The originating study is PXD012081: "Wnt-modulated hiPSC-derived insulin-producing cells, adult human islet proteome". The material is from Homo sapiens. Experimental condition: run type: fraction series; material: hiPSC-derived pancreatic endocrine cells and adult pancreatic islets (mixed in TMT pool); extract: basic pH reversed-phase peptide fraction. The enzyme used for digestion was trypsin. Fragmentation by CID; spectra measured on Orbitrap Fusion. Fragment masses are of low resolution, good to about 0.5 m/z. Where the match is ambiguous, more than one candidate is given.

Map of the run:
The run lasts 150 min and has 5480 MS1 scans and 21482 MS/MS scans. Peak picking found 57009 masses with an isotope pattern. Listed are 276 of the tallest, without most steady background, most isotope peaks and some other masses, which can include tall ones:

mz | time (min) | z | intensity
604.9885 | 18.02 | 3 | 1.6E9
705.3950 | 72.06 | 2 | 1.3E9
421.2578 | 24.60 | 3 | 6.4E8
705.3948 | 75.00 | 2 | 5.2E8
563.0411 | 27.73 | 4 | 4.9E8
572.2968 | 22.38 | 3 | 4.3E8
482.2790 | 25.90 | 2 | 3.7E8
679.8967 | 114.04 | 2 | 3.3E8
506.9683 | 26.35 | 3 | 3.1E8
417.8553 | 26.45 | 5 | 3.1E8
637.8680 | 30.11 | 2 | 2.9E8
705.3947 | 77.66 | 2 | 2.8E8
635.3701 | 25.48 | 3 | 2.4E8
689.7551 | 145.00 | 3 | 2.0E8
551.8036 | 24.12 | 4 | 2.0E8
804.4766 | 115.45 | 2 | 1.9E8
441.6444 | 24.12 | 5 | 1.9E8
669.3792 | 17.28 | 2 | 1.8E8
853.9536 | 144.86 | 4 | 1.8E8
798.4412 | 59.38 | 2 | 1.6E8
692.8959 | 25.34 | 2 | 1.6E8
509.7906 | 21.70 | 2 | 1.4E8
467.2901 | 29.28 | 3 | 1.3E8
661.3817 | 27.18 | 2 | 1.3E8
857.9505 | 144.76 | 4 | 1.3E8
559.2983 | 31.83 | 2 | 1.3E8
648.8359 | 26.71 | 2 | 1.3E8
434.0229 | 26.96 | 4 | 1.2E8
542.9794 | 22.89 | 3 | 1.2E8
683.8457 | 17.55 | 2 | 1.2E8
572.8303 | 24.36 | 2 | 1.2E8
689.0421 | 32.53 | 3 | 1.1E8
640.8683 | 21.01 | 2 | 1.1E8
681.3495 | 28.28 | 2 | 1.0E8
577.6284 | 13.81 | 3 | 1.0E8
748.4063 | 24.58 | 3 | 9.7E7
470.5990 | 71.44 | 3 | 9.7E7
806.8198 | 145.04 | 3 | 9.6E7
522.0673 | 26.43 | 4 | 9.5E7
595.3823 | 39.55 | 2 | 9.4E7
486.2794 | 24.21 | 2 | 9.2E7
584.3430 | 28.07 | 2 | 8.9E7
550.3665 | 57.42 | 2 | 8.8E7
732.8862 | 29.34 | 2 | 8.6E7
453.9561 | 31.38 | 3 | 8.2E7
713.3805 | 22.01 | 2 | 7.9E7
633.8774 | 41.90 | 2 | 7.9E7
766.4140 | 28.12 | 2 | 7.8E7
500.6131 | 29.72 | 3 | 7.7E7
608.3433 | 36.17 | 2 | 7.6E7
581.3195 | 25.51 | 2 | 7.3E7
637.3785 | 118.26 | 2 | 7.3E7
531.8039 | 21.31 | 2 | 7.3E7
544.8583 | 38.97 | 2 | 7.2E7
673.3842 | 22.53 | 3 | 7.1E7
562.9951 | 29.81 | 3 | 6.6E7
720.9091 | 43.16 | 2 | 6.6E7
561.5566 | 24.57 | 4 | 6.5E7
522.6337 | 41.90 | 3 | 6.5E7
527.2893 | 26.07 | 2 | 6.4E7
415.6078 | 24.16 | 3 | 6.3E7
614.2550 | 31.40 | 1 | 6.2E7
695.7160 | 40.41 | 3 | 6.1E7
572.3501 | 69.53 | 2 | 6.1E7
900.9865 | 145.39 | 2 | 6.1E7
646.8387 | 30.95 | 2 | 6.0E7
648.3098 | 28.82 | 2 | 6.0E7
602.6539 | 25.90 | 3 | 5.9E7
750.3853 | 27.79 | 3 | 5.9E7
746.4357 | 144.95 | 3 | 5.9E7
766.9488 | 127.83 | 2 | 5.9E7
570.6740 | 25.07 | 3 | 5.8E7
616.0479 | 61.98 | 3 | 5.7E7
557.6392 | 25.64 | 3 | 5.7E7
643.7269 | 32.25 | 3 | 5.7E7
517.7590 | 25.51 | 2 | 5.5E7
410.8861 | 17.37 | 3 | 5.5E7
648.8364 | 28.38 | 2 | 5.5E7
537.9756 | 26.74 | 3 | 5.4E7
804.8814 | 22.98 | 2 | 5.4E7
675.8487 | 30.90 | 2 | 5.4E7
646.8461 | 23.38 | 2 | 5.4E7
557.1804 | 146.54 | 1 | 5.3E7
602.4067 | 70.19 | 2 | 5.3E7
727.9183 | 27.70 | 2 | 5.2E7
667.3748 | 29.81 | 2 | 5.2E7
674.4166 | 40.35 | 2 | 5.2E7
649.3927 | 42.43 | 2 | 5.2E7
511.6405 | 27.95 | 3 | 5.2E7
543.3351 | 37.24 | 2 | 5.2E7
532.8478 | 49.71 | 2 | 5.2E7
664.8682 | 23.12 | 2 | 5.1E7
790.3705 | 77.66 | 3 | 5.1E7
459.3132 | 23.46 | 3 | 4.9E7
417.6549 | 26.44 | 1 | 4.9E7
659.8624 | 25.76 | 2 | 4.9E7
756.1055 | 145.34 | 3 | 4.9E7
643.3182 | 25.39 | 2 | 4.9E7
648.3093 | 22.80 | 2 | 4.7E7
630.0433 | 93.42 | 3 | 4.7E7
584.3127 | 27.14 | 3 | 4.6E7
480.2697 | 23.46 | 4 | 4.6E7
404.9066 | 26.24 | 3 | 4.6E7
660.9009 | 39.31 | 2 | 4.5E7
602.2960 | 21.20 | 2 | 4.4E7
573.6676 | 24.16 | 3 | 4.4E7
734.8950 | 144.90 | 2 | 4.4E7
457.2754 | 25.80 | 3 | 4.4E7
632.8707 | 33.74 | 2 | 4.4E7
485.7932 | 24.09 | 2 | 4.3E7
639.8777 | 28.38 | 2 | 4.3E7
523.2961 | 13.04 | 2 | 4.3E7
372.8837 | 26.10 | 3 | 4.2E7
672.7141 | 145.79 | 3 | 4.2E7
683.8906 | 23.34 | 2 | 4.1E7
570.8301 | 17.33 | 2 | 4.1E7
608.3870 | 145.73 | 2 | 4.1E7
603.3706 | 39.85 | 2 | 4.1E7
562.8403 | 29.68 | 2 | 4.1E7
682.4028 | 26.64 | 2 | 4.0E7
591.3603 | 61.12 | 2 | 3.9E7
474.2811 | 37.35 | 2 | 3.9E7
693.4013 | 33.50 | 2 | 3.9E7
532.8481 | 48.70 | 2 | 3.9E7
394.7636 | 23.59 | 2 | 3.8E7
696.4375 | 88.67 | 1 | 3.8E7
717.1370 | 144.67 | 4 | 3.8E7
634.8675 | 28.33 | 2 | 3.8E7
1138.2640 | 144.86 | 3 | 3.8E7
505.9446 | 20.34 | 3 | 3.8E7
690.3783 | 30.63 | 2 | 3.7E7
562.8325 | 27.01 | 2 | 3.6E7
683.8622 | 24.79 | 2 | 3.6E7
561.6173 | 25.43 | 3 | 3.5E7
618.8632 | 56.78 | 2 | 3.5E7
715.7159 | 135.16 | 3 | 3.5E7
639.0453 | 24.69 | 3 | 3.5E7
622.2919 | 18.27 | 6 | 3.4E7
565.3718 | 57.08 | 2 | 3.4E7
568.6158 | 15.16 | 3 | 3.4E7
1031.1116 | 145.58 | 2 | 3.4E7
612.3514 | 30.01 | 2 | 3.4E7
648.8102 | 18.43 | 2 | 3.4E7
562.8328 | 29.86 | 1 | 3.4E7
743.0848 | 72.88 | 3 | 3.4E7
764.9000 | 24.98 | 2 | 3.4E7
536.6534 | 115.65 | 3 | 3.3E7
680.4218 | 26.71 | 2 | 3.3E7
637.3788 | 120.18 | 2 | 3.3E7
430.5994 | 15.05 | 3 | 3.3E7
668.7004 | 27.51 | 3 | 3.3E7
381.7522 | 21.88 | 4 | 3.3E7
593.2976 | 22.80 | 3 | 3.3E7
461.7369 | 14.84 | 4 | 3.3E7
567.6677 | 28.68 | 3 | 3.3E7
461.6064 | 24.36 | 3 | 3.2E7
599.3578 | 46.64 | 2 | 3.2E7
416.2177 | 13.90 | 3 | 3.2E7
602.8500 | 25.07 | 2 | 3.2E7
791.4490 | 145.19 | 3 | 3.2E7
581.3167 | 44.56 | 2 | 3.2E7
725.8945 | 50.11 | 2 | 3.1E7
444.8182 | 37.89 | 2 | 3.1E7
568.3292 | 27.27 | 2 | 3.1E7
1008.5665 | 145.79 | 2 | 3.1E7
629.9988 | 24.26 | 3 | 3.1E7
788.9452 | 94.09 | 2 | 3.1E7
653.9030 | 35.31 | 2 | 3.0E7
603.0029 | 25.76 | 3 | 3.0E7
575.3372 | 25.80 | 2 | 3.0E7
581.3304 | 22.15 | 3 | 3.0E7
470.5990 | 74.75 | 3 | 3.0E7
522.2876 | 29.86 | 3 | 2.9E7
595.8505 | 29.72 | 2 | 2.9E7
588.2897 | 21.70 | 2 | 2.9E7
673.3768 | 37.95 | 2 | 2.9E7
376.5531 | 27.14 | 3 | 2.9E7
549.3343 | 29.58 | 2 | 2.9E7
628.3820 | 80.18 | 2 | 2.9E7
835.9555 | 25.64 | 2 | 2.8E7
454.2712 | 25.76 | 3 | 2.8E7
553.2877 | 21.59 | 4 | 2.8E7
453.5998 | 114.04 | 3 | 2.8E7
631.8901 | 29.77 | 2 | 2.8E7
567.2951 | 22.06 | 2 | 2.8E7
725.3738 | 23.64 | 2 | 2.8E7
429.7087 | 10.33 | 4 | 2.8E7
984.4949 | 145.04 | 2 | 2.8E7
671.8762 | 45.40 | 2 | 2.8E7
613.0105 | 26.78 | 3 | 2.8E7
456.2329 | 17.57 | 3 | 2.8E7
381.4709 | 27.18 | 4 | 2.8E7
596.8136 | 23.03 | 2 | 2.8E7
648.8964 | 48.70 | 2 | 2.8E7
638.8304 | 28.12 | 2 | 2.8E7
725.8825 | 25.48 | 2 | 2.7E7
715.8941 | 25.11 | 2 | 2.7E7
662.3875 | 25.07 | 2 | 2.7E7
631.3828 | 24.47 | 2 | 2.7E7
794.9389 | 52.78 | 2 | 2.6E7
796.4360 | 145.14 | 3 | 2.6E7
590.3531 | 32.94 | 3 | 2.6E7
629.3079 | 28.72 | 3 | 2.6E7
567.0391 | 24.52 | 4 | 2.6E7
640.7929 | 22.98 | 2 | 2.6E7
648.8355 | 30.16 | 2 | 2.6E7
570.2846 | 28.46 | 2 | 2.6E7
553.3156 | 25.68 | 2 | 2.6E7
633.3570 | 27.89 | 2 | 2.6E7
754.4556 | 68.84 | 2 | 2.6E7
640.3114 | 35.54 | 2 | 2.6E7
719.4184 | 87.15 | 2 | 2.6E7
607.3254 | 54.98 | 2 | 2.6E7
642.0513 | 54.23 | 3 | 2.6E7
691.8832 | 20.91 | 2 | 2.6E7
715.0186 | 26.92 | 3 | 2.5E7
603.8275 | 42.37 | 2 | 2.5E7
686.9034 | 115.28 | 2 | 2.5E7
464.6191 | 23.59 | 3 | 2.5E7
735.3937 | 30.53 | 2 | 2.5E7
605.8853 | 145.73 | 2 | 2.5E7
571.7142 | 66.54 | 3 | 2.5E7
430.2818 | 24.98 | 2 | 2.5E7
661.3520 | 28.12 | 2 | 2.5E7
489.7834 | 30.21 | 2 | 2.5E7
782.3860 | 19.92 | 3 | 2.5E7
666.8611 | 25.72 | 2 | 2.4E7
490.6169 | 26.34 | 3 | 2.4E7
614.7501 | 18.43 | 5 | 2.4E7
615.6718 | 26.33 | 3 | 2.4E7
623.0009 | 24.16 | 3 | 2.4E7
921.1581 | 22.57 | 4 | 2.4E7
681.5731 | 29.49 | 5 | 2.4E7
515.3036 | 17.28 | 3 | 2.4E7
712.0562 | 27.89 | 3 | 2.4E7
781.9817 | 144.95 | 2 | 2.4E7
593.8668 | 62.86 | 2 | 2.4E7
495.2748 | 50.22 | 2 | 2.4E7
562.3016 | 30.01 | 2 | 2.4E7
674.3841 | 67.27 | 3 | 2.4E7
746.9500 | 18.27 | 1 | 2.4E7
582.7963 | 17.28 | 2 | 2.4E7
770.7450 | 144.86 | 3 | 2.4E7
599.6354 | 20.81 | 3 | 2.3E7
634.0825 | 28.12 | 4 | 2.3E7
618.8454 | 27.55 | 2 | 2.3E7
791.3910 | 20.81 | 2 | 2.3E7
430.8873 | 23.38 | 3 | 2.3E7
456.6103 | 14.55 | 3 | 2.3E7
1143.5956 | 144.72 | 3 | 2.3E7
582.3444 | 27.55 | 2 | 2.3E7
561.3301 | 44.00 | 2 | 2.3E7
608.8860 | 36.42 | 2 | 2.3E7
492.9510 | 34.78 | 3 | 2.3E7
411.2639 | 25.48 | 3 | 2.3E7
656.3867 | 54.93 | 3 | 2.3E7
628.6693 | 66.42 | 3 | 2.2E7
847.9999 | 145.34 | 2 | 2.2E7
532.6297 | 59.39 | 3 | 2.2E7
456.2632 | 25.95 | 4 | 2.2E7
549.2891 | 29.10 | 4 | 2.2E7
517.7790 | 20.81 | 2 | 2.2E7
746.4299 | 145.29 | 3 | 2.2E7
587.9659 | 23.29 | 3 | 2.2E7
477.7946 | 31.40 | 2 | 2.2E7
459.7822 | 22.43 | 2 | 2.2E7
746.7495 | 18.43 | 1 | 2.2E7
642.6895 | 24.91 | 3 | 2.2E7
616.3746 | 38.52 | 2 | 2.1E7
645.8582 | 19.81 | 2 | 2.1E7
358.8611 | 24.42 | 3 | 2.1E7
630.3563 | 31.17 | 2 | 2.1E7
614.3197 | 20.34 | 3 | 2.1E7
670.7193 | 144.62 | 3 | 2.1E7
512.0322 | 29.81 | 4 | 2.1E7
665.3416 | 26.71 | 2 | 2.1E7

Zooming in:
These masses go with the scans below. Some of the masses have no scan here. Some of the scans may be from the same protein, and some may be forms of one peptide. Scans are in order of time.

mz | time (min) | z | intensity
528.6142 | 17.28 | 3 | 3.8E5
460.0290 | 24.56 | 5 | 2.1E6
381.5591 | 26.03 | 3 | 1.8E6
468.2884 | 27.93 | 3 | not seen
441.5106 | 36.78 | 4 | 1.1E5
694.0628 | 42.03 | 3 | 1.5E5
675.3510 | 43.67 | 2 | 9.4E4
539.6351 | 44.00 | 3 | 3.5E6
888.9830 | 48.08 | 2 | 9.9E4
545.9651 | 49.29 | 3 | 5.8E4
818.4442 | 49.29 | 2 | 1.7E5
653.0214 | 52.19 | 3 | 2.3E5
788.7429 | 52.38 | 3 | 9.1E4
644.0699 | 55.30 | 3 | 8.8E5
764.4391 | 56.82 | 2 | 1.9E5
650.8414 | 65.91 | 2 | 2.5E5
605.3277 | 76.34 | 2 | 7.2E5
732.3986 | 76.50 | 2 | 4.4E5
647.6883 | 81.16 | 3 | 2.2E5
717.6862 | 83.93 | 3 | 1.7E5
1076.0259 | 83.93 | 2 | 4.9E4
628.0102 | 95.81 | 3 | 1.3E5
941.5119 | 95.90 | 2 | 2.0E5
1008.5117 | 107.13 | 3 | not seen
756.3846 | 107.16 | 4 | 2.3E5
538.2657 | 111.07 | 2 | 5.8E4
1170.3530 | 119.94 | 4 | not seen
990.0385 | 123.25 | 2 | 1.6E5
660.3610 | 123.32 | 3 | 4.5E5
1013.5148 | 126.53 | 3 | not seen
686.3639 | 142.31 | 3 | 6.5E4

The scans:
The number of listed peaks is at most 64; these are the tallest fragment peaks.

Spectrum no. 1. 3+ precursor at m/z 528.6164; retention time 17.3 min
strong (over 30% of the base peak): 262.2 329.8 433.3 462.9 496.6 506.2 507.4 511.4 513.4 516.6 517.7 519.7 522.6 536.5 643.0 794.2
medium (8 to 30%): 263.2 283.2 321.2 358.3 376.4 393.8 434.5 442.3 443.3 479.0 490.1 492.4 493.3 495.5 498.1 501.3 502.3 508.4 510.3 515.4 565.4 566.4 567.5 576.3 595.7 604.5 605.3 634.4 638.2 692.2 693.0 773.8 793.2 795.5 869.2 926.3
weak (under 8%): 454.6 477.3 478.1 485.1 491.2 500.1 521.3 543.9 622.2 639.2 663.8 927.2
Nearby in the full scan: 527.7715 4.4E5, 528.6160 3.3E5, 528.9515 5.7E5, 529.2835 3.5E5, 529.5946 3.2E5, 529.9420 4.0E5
Ranking:
1. (+229.16)-QHYGGSPDHK(+229.16): probable, 95%
Marked peaks: 329.8 b3++; 376.4 y1; 477.3 b2-H2O; 479.0 b7++; 513.4 y2; 522.6 parent-H2O+++; 536.5 b8++

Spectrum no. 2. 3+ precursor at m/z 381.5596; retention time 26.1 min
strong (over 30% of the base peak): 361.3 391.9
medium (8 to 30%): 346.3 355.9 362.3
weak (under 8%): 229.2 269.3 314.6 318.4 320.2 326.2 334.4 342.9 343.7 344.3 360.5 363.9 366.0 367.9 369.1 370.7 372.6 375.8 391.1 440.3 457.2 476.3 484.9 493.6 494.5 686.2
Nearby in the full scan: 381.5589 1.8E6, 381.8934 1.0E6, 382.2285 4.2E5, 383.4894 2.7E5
Ranking:
1. (+229.16)-ARPLDWR: likely, 70%
Marked peaks: 229.2 b2++; 361.3 y2; 362.3 y2 isotope; 375.8 parent-H2O+++; 391.9 b5++; 440.3 b2-NH3; 476.3 y3; 484.9 b6++

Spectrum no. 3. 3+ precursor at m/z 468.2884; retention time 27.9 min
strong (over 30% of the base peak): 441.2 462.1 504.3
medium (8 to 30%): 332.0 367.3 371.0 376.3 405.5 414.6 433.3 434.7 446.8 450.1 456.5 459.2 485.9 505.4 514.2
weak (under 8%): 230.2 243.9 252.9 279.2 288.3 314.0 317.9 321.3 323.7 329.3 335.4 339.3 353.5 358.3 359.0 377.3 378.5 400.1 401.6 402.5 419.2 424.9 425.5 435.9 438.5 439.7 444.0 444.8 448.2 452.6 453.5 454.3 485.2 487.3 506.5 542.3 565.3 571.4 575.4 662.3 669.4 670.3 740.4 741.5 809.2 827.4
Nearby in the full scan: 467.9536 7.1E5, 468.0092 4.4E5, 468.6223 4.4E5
Ranking:
1. (+229.16)-HLLM(+15.99)SISK(+229.16): likely, 70%
Marked peaks: 332.0 y4++; 367.3 b1; 371.0 b4++; 376.3 y1; 377.3 y1 isotope; 405.5 b5-H2O++ or y5++; 414.6 b5++; 514.2 b7++; 575.4 b3-H2O; 740.4 b4; 741.5 b4 isotope; 827.4 b5

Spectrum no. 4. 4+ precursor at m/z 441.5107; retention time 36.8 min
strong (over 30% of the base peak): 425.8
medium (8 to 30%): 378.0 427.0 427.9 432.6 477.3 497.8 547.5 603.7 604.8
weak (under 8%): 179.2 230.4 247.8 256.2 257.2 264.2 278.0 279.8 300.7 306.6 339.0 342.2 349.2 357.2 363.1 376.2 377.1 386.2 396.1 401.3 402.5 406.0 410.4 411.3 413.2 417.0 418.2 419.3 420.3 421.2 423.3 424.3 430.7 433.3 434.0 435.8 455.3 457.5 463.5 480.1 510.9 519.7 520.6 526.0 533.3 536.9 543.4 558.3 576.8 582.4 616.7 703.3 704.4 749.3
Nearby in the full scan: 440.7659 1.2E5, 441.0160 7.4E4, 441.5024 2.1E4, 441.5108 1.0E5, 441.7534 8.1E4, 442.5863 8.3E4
Ranking:
1. (+229.16)-STHGLEVPLSHK(+229.16): confident, 99%
Marked peaks: 376.2 y1; 418.2 b2; 427.9 b6++; 477.3 b7++; 604.8 y9++

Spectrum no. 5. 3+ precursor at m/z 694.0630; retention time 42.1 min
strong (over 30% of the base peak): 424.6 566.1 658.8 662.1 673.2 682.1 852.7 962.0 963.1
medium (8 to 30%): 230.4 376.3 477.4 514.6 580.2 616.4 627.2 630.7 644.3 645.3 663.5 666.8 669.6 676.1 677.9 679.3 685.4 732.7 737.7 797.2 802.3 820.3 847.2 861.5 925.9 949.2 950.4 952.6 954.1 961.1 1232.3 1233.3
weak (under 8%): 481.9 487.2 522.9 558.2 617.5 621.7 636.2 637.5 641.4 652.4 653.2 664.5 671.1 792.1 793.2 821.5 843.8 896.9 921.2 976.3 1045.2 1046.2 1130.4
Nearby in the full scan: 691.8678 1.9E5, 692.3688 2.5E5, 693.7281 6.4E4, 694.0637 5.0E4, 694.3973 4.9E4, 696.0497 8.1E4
Ranking: no confident match

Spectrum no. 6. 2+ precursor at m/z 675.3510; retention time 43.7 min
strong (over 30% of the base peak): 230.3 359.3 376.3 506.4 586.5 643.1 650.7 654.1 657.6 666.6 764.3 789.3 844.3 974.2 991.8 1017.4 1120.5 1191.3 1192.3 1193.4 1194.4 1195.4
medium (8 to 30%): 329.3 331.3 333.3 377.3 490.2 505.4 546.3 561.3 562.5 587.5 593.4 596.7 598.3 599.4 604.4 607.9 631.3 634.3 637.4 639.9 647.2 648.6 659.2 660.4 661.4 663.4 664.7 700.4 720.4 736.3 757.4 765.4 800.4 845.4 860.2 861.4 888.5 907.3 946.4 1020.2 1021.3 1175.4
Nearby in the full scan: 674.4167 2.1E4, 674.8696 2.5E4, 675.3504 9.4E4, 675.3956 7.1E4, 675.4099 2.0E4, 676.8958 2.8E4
Ranking:
1. (+229.16)-EMADIVEASR: confident, 99%
Marked peaks: 331.3 a1; 333.3 y3; 359.3 b1; 490.2 b2; 561.3 b3 or y5; 666.6 parent-H2O++; 789.3 y7 or b5; 860.2 y8; 888.5 b6; 1017.4 b7; 1175.4 b9

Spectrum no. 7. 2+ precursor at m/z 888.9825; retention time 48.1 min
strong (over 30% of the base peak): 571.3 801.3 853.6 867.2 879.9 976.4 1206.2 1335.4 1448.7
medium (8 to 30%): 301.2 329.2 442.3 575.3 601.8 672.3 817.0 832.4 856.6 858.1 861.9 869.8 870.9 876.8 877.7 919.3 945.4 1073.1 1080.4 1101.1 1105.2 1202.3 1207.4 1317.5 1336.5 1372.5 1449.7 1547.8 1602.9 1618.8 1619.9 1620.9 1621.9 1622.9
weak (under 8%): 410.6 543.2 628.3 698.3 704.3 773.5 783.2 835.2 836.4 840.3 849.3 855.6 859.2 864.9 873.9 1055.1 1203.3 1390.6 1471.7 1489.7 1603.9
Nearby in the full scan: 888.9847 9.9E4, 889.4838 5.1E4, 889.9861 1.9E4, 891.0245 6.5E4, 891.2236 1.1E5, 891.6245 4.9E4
Ranking:
1. (+229.16)-VLETEGSQESTVIR: confident, 99%
Marked peaks: 301.2 a1; 329.2 b1; 442.3 b2; 543.2 a3; 571.3 b3; 575.3 y5; 672.3 b4; 704.3 y6; 773.5 a5; 783.2 b5-H2O; 801.3 b5; 832.4 y7; 840.3 b6-H2O; 879.9 parent-H2O++; 919.3 y8; 945.4 b7; 976.4 y9; 1105.2 y10; 1202.3 b9; 1203.3 b9 isotope; 1206.2 y11; 1207.4 y11 isotope; 1317.5 y12-H2O; 1335.4 y12; 1336.5 y12 isotope; 1372.5 b11-H2O; 1390.6 b11; 1448.7 y13; 1449.7 y13 isotope; 1471.7 b12-H2O; 1489.7 b12; 1602.9 b13; 1603.9 b13 isotope

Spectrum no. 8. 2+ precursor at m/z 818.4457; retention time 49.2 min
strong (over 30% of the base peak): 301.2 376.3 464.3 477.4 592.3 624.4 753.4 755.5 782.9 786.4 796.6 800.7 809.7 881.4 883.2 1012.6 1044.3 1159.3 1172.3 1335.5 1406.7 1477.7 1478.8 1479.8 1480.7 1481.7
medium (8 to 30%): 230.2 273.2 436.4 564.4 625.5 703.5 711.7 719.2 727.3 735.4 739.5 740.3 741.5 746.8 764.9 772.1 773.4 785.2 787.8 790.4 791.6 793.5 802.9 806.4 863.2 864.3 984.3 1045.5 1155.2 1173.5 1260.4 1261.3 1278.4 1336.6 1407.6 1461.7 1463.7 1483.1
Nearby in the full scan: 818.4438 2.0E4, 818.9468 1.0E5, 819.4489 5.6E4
Ranking:
1. (+229.16)-AYQYQEFTK(+229.16): confident, 99%
Marked peaks: 273.2 a1; 301.2 b1; 376.3 y1; 436.4 a2; 464.3 b2; 477.4 y2; 564.4 a3; 592.3 b3; 624.4 y3; 625.5 y3 isotope; 735.4 y4-H2O; 753.4 y4; 755.5 b4; 809.7 parent-H2O++; 881.4 y5; 883.2 b5; 1012.6 b6; 1044.3 y6; 1045.5 y6 isotope; 1159.3 b7; 1172.3 y7; 1173.5 y7 isotope; 1260.4 b8; 1261.3 b8 isotope; 1335.5 y8; 1336.6 y8 isotope

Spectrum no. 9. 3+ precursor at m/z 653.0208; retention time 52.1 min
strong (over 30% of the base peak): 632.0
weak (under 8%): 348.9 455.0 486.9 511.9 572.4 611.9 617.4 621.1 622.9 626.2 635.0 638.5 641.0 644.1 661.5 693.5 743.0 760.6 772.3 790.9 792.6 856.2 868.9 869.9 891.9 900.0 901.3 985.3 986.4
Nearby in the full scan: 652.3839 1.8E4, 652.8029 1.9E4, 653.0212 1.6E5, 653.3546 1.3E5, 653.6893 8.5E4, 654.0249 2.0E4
Ranking:
1. (+229.16)-M(+15.99)AGVRPDNVAEVVAGAR: probable, 90%
Marked peaks: 486.9 b7++; 790.9 y16++

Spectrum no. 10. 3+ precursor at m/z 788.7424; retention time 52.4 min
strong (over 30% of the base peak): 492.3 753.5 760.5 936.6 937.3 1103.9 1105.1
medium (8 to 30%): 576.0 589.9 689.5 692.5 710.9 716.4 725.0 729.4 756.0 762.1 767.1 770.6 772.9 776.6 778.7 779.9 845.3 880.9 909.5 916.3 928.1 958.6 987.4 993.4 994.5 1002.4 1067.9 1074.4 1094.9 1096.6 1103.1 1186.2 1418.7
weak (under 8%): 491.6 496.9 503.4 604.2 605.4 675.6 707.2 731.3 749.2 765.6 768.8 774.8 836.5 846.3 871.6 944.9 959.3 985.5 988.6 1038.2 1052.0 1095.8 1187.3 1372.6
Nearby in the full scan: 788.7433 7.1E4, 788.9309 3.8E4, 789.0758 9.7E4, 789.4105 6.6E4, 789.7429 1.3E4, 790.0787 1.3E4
Ranking:
1. (+229.16)-FDLSGSRGEAQAAGPSGVSVSR: confident, 99%
Marked peaks: 492.3 b2; 496.9 b7++; 589.9 b9++; 604.2 y6; 605.4 b3; 689.5 b11++; 725.0 b12++; 731.3 b5-H2O; 749.2 b5; 760.5 b13++; 779.9 b14-H2O++; 836.5 b6; 845.3 y9; 846.3 y9 isotope; 880.9 b16++ or y19++; 909.5 b17++; 916.3 y10; 937.3 y20++; 985.5 y21-H2O++; 987.4 y11; 993.4 b19-H2O++; 994.5 y21++; 1002.4 b19++; 1052.0 b20++; 1372.6 y15

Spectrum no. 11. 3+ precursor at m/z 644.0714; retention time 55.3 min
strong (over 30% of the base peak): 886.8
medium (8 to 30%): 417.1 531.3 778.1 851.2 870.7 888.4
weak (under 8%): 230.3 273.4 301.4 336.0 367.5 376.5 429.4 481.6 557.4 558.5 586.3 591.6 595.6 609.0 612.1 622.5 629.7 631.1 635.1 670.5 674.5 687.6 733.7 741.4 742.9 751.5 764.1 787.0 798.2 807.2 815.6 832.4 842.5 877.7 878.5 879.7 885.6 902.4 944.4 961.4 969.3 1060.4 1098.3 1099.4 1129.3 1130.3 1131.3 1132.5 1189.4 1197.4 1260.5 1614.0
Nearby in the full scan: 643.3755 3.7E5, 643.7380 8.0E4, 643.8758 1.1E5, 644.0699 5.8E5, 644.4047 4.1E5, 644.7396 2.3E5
Ranking:
1. (+229.16)-AQQLAEVEVK(+229.16)K(+229.16): confident, 99%
Marked peaks: 301.4 b1; 376.5 y1; 417.1 y3++; 429.4 b2; 481.6 y4++; 531.3 y5++; 557.4 b3; 558.5 b3 isotope; 595.6 y6++; 631.1 y7++; 670.5 b4; 687.6 y8++; 733.7 y2; 741.4 b5; 751.5 y9++; 778.1 b10++; 870.7 b6

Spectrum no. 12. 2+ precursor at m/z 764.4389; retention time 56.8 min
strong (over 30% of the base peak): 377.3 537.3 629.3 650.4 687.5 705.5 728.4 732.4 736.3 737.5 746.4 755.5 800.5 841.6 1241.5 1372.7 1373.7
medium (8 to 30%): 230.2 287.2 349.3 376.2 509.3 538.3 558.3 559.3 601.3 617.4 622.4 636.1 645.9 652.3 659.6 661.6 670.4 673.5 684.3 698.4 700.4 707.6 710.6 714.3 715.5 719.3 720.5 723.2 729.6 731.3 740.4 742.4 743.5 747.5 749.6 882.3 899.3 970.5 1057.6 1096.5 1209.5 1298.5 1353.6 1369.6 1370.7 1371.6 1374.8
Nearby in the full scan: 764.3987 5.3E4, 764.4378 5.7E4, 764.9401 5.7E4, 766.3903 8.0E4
Ranking:
1. (+229.16)-GPSSAVLPSALGSR: confident, 99%
Marked peaks: 287.2 b1; 558.3 b4; 601.3 a5; 629.3 b5; 670.4 y7-NH3; 687.5 y7; 700.4 a6; 728.4 b6; 755.5 parent-H2O++; 800.5 y8; 841.6 b7; 899.3 y9; 970.5 y10; 1057.6 y11; 1096.5 b10; 1241.5 y13; 1353.6 b13

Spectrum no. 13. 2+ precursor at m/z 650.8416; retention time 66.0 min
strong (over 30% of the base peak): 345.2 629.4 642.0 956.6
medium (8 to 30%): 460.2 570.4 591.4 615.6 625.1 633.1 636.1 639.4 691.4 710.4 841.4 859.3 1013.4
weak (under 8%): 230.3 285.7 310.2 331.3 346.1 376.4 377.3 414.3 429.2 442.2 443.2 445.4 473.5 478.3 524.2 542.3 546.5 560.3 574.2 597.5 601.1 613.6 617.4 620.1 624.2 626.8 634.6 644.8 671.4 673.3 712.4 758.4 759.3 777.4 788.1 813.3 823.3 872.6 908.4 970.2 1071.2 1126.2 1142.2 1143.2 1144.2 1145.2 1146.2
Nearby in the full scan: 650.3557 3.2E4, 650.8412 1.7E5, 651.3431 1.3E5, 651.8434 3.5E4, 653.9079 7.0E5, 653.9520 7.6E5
Ranking:
1. (+229.16)-TFFSEN(+0.98)GLR: confident, 99%
Marked peaks: 331.3 b1; 345.2 y3; 460.2 y4 or b2-H2O; 478.3 b2; 625.1 b3; 642.0 parent-H2O++; 712.4 b4; 841.4 b5; 956.6 b6; 1013.4 b7

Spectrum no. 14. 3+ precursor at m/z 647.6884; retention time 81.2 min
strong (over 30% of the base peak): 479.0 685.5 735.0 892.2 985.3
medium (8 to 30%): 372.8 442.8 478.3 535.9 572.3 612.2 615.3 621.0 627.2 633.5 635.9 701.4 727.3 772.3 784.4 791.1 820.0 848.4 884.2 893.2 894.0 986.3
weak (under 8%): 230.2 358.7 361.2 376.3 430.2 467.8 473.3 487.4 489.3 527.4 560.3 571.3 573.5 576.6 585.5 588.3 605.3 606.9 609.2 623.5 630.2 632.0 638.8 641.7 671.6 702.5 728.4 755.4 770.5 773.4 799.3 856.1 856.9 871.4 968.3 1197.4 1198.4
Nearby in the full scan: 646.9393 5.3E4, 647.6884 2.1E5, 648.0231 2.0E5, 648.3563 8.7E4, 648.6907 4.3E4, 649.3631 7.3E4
Ranking:
1. (+229.16)-MAGVRPDNVAEVVAGAR: confident, 99%
Marked peaks: 361.2 b1; 372.8 b5++; 473.3 y5; 479.0 b7++; 489.3 b3; 535.9 b8++; 572.3 y6; 573.5 y6 isotope; 585.5 b9++; 588.3 b4; 612.2 b10-NH3++ or b10-H2O++; 621.0 b10++; 685.5 b11++; 701.4 y7; 702.5 y7 isotope; 727.3 b5-NH3 or y14++; 735.0 b12++; 772.3 y8; 773.4 y8 isotope; 784.4 b13++; 791.1 y16++; 820.0 b14++; 848.4 b15++; 871.4 y9; 884.2 b16++; 985.3 y10; 986.3 y10 isotope; 1197.4 y12; 1198.4 y12 isotope

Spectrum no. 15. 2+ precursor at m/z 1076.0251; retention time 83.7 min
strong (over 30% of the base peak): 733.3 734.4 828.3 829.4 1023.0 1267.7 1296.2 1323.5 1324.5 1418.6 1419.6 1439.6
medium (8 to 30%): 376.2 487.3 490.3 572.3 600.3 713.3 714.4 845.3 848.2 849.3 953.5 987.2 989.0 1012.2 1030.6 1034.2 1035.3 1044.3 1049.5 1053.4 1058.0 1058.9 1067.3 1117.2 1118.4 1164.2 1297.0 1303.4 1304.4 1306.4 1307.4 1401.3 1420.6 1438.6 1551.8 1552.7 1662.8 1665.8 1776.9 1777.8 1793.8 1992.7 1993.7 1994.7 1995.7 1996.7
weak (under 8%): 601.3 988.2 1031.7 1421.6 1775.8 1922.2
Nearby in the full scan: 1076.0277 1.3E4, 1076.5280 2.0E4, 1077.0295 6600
Ranking:
1. (+229.16)-EQLLDC(+57.02)EGEDGWNK(+229.16): confident, 99%
Marked peaks: 376.2 y1; 487.3 b2; 490.3 y2; 572.3 a3; 600.3 b3; 601.3 b3 isotope; 713.3 b4; 714.4 b4 isotope; 733.3 y4; 734.4 y4 isotope; 828.3 b5; 848.2 y5; 849.3 y5 isotope; 1303.4 b9; 1323.5 y9; 1418.6 b10; 1438.6 y10; 1551.8 y11

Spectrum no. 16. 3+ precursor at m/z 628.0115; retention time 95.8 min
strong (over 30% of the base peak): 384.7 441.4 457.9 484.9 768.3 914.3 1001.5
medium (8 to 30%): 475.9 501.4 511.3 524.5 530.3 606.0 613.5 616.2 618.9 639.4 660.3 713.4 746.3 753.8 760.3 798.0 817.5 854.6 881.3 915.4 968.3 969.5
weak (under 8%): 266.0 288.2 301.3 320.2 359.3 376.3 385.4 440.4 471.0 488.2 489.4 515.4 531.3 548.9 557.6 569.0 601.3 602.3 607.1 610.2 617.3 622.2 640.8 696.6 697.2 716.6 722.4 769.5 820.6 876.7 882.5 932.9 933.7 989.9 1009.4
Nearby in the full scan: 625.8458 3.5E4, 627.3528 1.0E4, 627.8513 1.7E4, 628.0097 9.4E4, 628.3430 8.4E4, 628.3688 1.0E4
Ranking:
1. (+229.16)-APLQELSPAEEEALR: confident, 99%
Marked peaks: 288.2 y2; 301.3 b1; 359.3 y3; 384.7 b5++; 441.4 b6++; 457.9 y8++; 475.9 b7-H2O++; 484.9 b7++; 488.2 y4; 501.4 y9++; 511.3 b3; 524.5 b8-H2O++; 639.4 b4; 746.3 y6; 768.3 b5; 769.5 b5 isotope; 798.0 b13++; 817.5 y7; 854.6 b14++; 881.3 b6; 882.5 b6 isotope; 914.3 y8; 915.4 y8 isotope; 968.3 b7; 969.5 b7 isotope; 1001.5 y9

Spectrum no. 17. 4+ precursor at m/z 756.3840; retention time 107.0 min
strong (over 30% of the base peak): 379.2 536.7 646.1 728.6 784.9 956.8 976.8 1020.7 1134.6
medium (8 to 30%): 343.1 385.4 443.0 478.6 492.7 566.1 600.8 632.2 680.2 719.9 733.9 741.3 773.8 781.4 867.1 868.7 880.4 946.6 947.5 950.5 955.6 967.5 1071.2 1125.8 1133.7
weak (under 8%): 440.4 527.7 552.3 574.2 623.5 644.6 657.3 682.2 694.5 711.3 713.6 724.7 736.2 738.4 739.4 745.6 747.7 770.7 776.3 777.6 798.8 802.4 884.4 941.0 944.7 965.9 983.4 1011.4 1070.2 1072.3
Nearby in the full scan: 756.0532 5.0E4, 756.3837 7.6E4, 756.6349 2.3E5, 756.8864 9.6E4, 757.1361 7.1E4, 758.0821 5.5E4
Ranking:
1. (+229.16)-ARPSDQVFC(+57.02)YNPATDSWSAVRPLR: confident, 99%
Marked peaks: 379.2 b5++; 385.4 y3; 443.0 b6++; 492.7 b7++ or y8++; 536.7 y9++; 566.1 b8++; 646.1 b9++; 680.2 y12++; 694.5 y6-NH3; 728.6 y13++; 738.4 b5-H2O; 739.4 b5-NH3; 781.4 y7-NH3; 867.1 y15++; 868.7 b13++; 880.4 b21+++; 884.4 b6; 955.6 a7; 967.5 y8-NH3 or b15-H2O++; 976.8 b15++; 983.4 b7; 1020.7 y17++; 1070.2 y18++

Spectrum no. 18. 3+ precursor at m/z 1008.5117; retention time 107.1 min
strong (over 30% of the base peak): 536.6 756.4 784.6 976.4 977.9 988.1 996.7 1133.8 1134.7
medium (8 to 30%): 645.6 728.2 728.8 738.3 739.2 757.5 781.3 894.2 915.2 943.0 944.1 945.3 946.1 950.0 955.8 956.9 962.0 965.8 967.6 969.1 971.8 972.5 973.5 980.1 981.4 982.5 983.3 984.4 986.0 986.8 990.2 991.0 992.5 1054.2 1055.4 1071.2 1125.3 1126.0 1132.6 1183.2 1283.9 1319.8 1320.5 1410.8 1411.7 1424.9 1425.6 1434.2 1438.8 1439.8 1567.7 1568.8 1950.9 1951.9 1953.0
Ranking:
1. (+229.16)-ARPSDQVFC(+57.02)YNPATDSWSAVRPLR selected as M+1: probable, 90%
Marked peaks: 536.6 y9++; 728.8 y13++; 738.3 b5-H2O; 756.4 b5; 757.5 b5 isotope; 784.6 b11++; 967.6 b15-H2O++ or y8-NH3; 976.4 b15++; 984.4 y8; 1133.8 y19++; 1283.9 y22++; 1319.8 b21++; 1424.9 b23++; 1438.8 y13-NH3; 1567.7 b11

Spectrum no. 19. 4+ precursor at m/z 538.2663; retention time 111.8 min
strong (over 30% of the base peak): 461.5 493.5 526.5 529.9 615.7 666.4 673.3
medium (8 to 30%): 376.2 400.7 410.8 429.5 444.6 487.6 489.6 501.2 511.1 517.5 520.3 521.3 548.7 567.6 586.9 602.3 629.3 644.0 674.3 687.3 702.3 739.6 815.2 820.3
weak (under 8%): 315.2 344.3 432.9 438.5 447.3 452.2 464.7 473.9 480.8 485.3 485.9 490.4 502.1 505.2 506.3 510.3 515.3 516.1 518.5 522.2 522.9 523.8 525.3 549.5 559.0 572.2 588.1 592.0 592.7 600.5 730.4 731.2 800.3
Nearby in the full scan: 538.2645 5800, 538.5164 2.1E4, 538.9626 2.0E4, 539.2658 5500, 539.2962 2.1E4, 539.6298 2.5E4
Ranking: not identified

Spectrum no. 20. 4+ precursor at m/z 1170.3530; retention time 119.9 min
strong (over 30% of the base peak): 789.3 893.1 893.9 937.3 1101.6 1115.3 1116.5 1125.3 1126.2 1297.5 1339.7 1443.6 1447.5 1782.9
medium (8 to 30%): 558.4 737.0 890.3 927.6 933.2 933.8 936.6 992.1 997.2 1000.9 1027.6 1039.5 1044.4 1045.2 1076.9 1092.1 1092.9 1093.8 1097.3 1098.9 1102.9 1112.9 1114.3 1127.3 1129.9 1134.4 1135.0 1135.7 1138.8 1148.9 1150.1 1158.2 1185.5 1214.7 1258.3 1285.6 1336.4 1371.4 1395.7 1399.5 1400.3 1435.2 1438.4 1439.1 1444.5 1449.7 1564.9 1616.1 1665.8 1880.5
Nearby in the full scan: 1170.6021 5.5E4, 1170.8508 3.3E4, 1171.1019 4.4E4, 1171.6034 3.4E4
Ranking:
1. (+229.16)-FYSQQNQPNLDTQSGPESLLNSQSPESK(+229.16)PQTPSQTK(+229.16): confident, 99%
Marked peaks: 558.4 y8++; 737.0 y9++ or b4-H2O; 789.3 y5; 890.3 y6; 937.3 y13++; 997.2 b6; 1000.9 y14++; 1044.4 y15++; 1101.6 y16++; 1115.3 y8; 1125.3 b7; 1126.2 b7 isotope; 1158.2 y17++; 1214.7 y18++; 1258.3 y19++; 1336.4 b9; 1339.7 b22++; 1371.4 y21++; 1399.5 y22++; 1443.6 y23++; 1447.5 b24++; 1449.7 b10; 1665.8 b12

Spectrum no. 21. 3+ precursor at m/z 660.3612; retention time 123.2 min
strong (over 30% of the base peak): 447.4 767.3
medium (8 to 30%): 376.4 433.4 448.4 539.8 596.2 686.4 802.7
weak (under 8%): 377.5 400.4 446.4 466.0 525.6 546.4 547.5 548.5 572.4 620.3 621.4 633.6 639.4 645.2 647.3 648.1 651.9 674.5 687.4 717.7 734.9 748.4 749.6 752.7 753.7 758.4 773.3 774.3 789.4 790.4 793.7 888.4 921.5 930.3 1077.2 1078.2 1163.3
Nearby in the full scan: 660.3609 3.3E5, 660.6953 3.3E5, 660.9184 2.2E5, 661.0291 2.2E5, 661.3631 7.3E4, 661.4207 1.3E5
Ranking:
1. (+229.16)-NDLNPM(+15.99)FLDQVAK(+229.16): confident, 99%
Marked peaks: 376.4 y1; 377.5 y1 isotope; 447.4 y2; 448.4 y2 isotope; 466.0 b6++; 546.4 y3; 596.2 b8++; 647.3 y9++; 686.4 b4; 687.4 b4 isotope; 717.7 b10++; 767.3 b11++; 789.4 y5; 790.4 y5 isotope; 802.7 b12++; 930.3 b6

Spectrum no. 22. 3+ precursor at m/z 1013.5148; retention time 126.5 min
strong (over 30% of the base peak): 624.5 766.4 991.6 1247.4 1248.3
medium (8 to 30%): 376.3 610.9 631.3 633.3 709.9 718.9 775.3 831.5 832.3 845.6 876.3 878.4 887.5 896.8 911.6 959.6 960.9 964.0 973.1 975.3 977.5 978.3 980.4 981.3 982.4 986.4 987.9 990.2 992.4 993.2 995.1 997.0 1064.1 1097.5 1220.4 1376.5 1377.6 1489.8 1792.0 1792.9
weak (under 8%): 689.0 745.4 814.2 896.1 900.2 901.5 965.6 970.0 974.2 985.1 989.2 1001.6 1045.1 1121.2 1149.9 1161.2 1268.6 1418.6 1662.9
Ranking:
1. (+229.16)-NTSVGSTSTGVESILEPC(+57.02)DEIEQK(+229.16): confident, 99%
Marked peaks: 376.3 y1; 610.9 b11++; 624.5 y8++; 631.3 b4; 633.3 y3; 689.0 y9++; 709.9 b13-H2O++; 718.9 b13++; 745.4 y10++; 766.4 b14-H2O++; 775.3 b6 or b14++; 832.3 b15++; 845.6 y12++; 876.3 b7; 887.5 b16-H2O++; 896.8 b16++; 959.6 y14++; 987.9 y15++; 1220.4 b11; 1247.4 y8; 1248.3 y8 isotope; 1268.6 b22++; 1376.5 y9; 1377.6 y9 isotope; 1418.6 b13-H2O; 1489.8 y10; 1662.9 b15; 1792.0 b16; 1792.9 b16 isotope

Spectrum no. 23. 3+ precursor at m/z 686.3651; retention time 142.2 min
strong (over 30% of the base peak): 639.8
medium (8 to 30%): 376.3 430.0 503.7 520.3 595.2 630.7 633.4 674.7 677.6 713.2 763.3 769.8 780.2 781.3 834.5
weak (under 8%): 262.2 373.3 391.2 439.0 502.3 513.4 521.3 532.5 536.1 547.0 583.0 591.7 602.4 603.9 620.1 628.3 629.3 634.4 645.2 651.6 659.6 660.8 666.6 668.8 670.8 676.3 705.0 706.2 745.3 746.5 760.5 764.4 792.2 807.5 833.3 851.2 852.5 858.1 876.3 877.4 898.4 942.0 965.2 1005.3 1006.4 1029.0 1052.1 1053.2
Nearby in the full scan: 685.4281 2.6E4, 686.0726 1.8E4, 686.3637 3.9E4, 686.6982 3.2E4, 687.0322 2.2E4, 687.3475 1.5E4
Ranking:
1. (+229.16)-VLAYSIESNAFIEESR: confident, 99%
Marked peaks: 262.2 y2; 520.3 y4; 521.3 y4 isotope; 595.2 b9-H2O++ or b9-NH3++; 630.7 b10-H2O++ or b10-NH3++; 633.4 y5; 634.4 y5 isotope; 639.8 b10++; 676.3 b4; 713.2 b11++; 745.3 b5-H2O; 746.5 b5-H2O isotope; 763.3 b5; 764.4 b5 isotope; 769.8 b12++; 780.2 y6; 781.3 y6 isotope; 833.3 y7-H2O; 851.2 y7; 876.3 b6; 877.4 b6 isotope; 1005.3 b7

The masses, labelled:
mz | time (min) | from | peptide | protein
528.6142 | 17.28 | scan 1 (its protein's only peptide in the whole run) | (+229.16)-QHYGGSPDHK(+229.16) | CCDC85A (rests on one peptide)
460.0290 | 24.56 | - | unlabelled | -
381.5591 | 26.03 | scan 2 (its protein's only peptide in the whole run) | (+229.16)-ARPLDWR (uncertain) | TSEN34, if the peptide is right (rests on one peptide)
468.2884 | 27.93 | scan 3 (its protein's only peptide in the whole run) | (+229.16)-HLLM(+15.99)SISK(+229.16) (uncertain) | CHD6, if the peptide is right (rests on one peptide)
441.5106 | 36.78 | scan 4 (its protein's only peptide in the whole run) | (+229.16)-STHGLEVPLSHK(+229.16) | TYW3 (rests on one peptide)
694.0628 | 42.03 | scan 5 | unlabelled | -
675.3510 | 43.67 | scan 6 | (+229.16)-EMADIVEASR | CGNL1
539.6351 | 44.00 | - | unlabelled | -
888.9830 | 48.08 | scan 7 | (+229.16)-VLETEGSQESTVIR | CGNL1
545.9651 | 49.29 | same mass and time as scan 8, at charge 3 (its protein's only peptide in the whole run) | (+229.16)-AYQYQEFTK(+229.16) | GPATCH2 (rests on one peptide)
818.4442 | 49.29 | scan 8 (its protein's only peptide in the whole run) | (+229.16)-AYQYQEFTK(+229.16) | GPATCH2 (rests on one peptide)
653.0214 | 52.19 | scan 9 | (+229.16)-M(+15.99)AGVRPDNVAEVVAGAR | KBTBD11
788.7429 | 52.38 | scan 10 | (+229.16)-FDLSGSRGEAQAAGPSGVSVSR | KBTBD11
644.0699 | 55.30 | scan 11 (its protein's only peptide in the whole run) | (+229.16)-AQQLAEVEVK(+229.16)K(+229.16) | MVP (rests on one peptide)
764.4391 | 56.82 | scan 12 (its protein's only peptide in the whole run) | (+229.16)-GPSSAVLPSALGSR | PPP1R3D (rests on one peptide)
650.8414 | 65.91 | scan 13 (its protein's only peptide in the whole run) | (+229.16)-TFFSEN(+0.98)GLR | ZNF521 (or a close relative) (rests on one peptide)
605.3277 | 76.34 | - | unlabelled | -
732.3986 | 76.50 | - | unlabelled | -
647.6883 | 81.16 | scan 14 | (+229.16)-MAGVRPDNVAEVVAGAR | KBTBD11
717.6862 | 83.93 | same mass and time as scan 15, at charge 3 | (+229.16)-EQLLDC(+57.02)EGEDGWNK(+229.16) | RANBP2 (or a close relative)
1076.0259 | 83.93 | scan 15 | (+229.16)-EQLLDC(+57.02)EGEDGWNK(+229.16) | RANBP2 (or a close relative)
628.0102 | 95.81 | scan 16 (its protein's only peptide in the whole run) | (+229.16)-APLQELSPAEEEALR | HOGA1 (rests on one peptide)
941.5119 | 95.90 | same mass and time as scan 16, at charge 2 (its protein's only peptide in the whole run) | (+229.16)-APLQELSPAEEEALR | HOGA1 (rests on one peptide)
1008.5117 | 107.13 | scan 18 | (+229.16)-ARPSDQVFC(+57.02)YNPATDSWSAVRPLR selected as M+1 | KBTBD11
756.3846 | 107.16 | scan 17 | (+229.16)-ARPSDQVFC(+57.02)YNPATDSWSAVRPLR | KBTBD11
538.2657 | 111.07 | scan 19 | unlabelled | -
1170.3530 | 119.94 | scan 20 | (+229.16)-FYSQQNQPNLDTQSGPESLLNSQSPESK(+229.16)PQTPSQTK(+229.16) | ZMYM3
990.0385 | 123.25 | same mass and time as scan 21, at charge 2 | (+229.16)-NDLNPM(+15.99)FLDQVAK(+229.16) | PLAA
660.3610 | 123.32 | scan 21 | (+229.16)-NDLNPM(+15.99)FLDQVAK(+229.16) | PLAA
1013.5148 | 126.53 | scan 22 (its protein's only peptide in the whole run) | (+229.16)-NTSVGSTSTGVESILEPC(+57.02)DEIEQK(+229.16) | EEIG2 (rests on one peptide)
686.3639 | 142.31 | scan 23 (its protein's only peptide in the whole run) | (+229.16)-VLAYSIESNAFIEESR | SAMD4B (rests on one peptide)

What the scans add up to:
- Scans 6 and 7: 2 peptides of Cingulin-like protein 1 (CGNL1, Q0VF96). These scans cover residues 470-483 and 956-965 of its 1302 residues.
- Scans 9, 10, 14, 17 and 18: 3 peptides of Kelch repeat and BTB domain-containing protein 11 (KBTBD11, O94819). These scans cover residues 196-212, 376-399 and 505-526 of its 623 residues.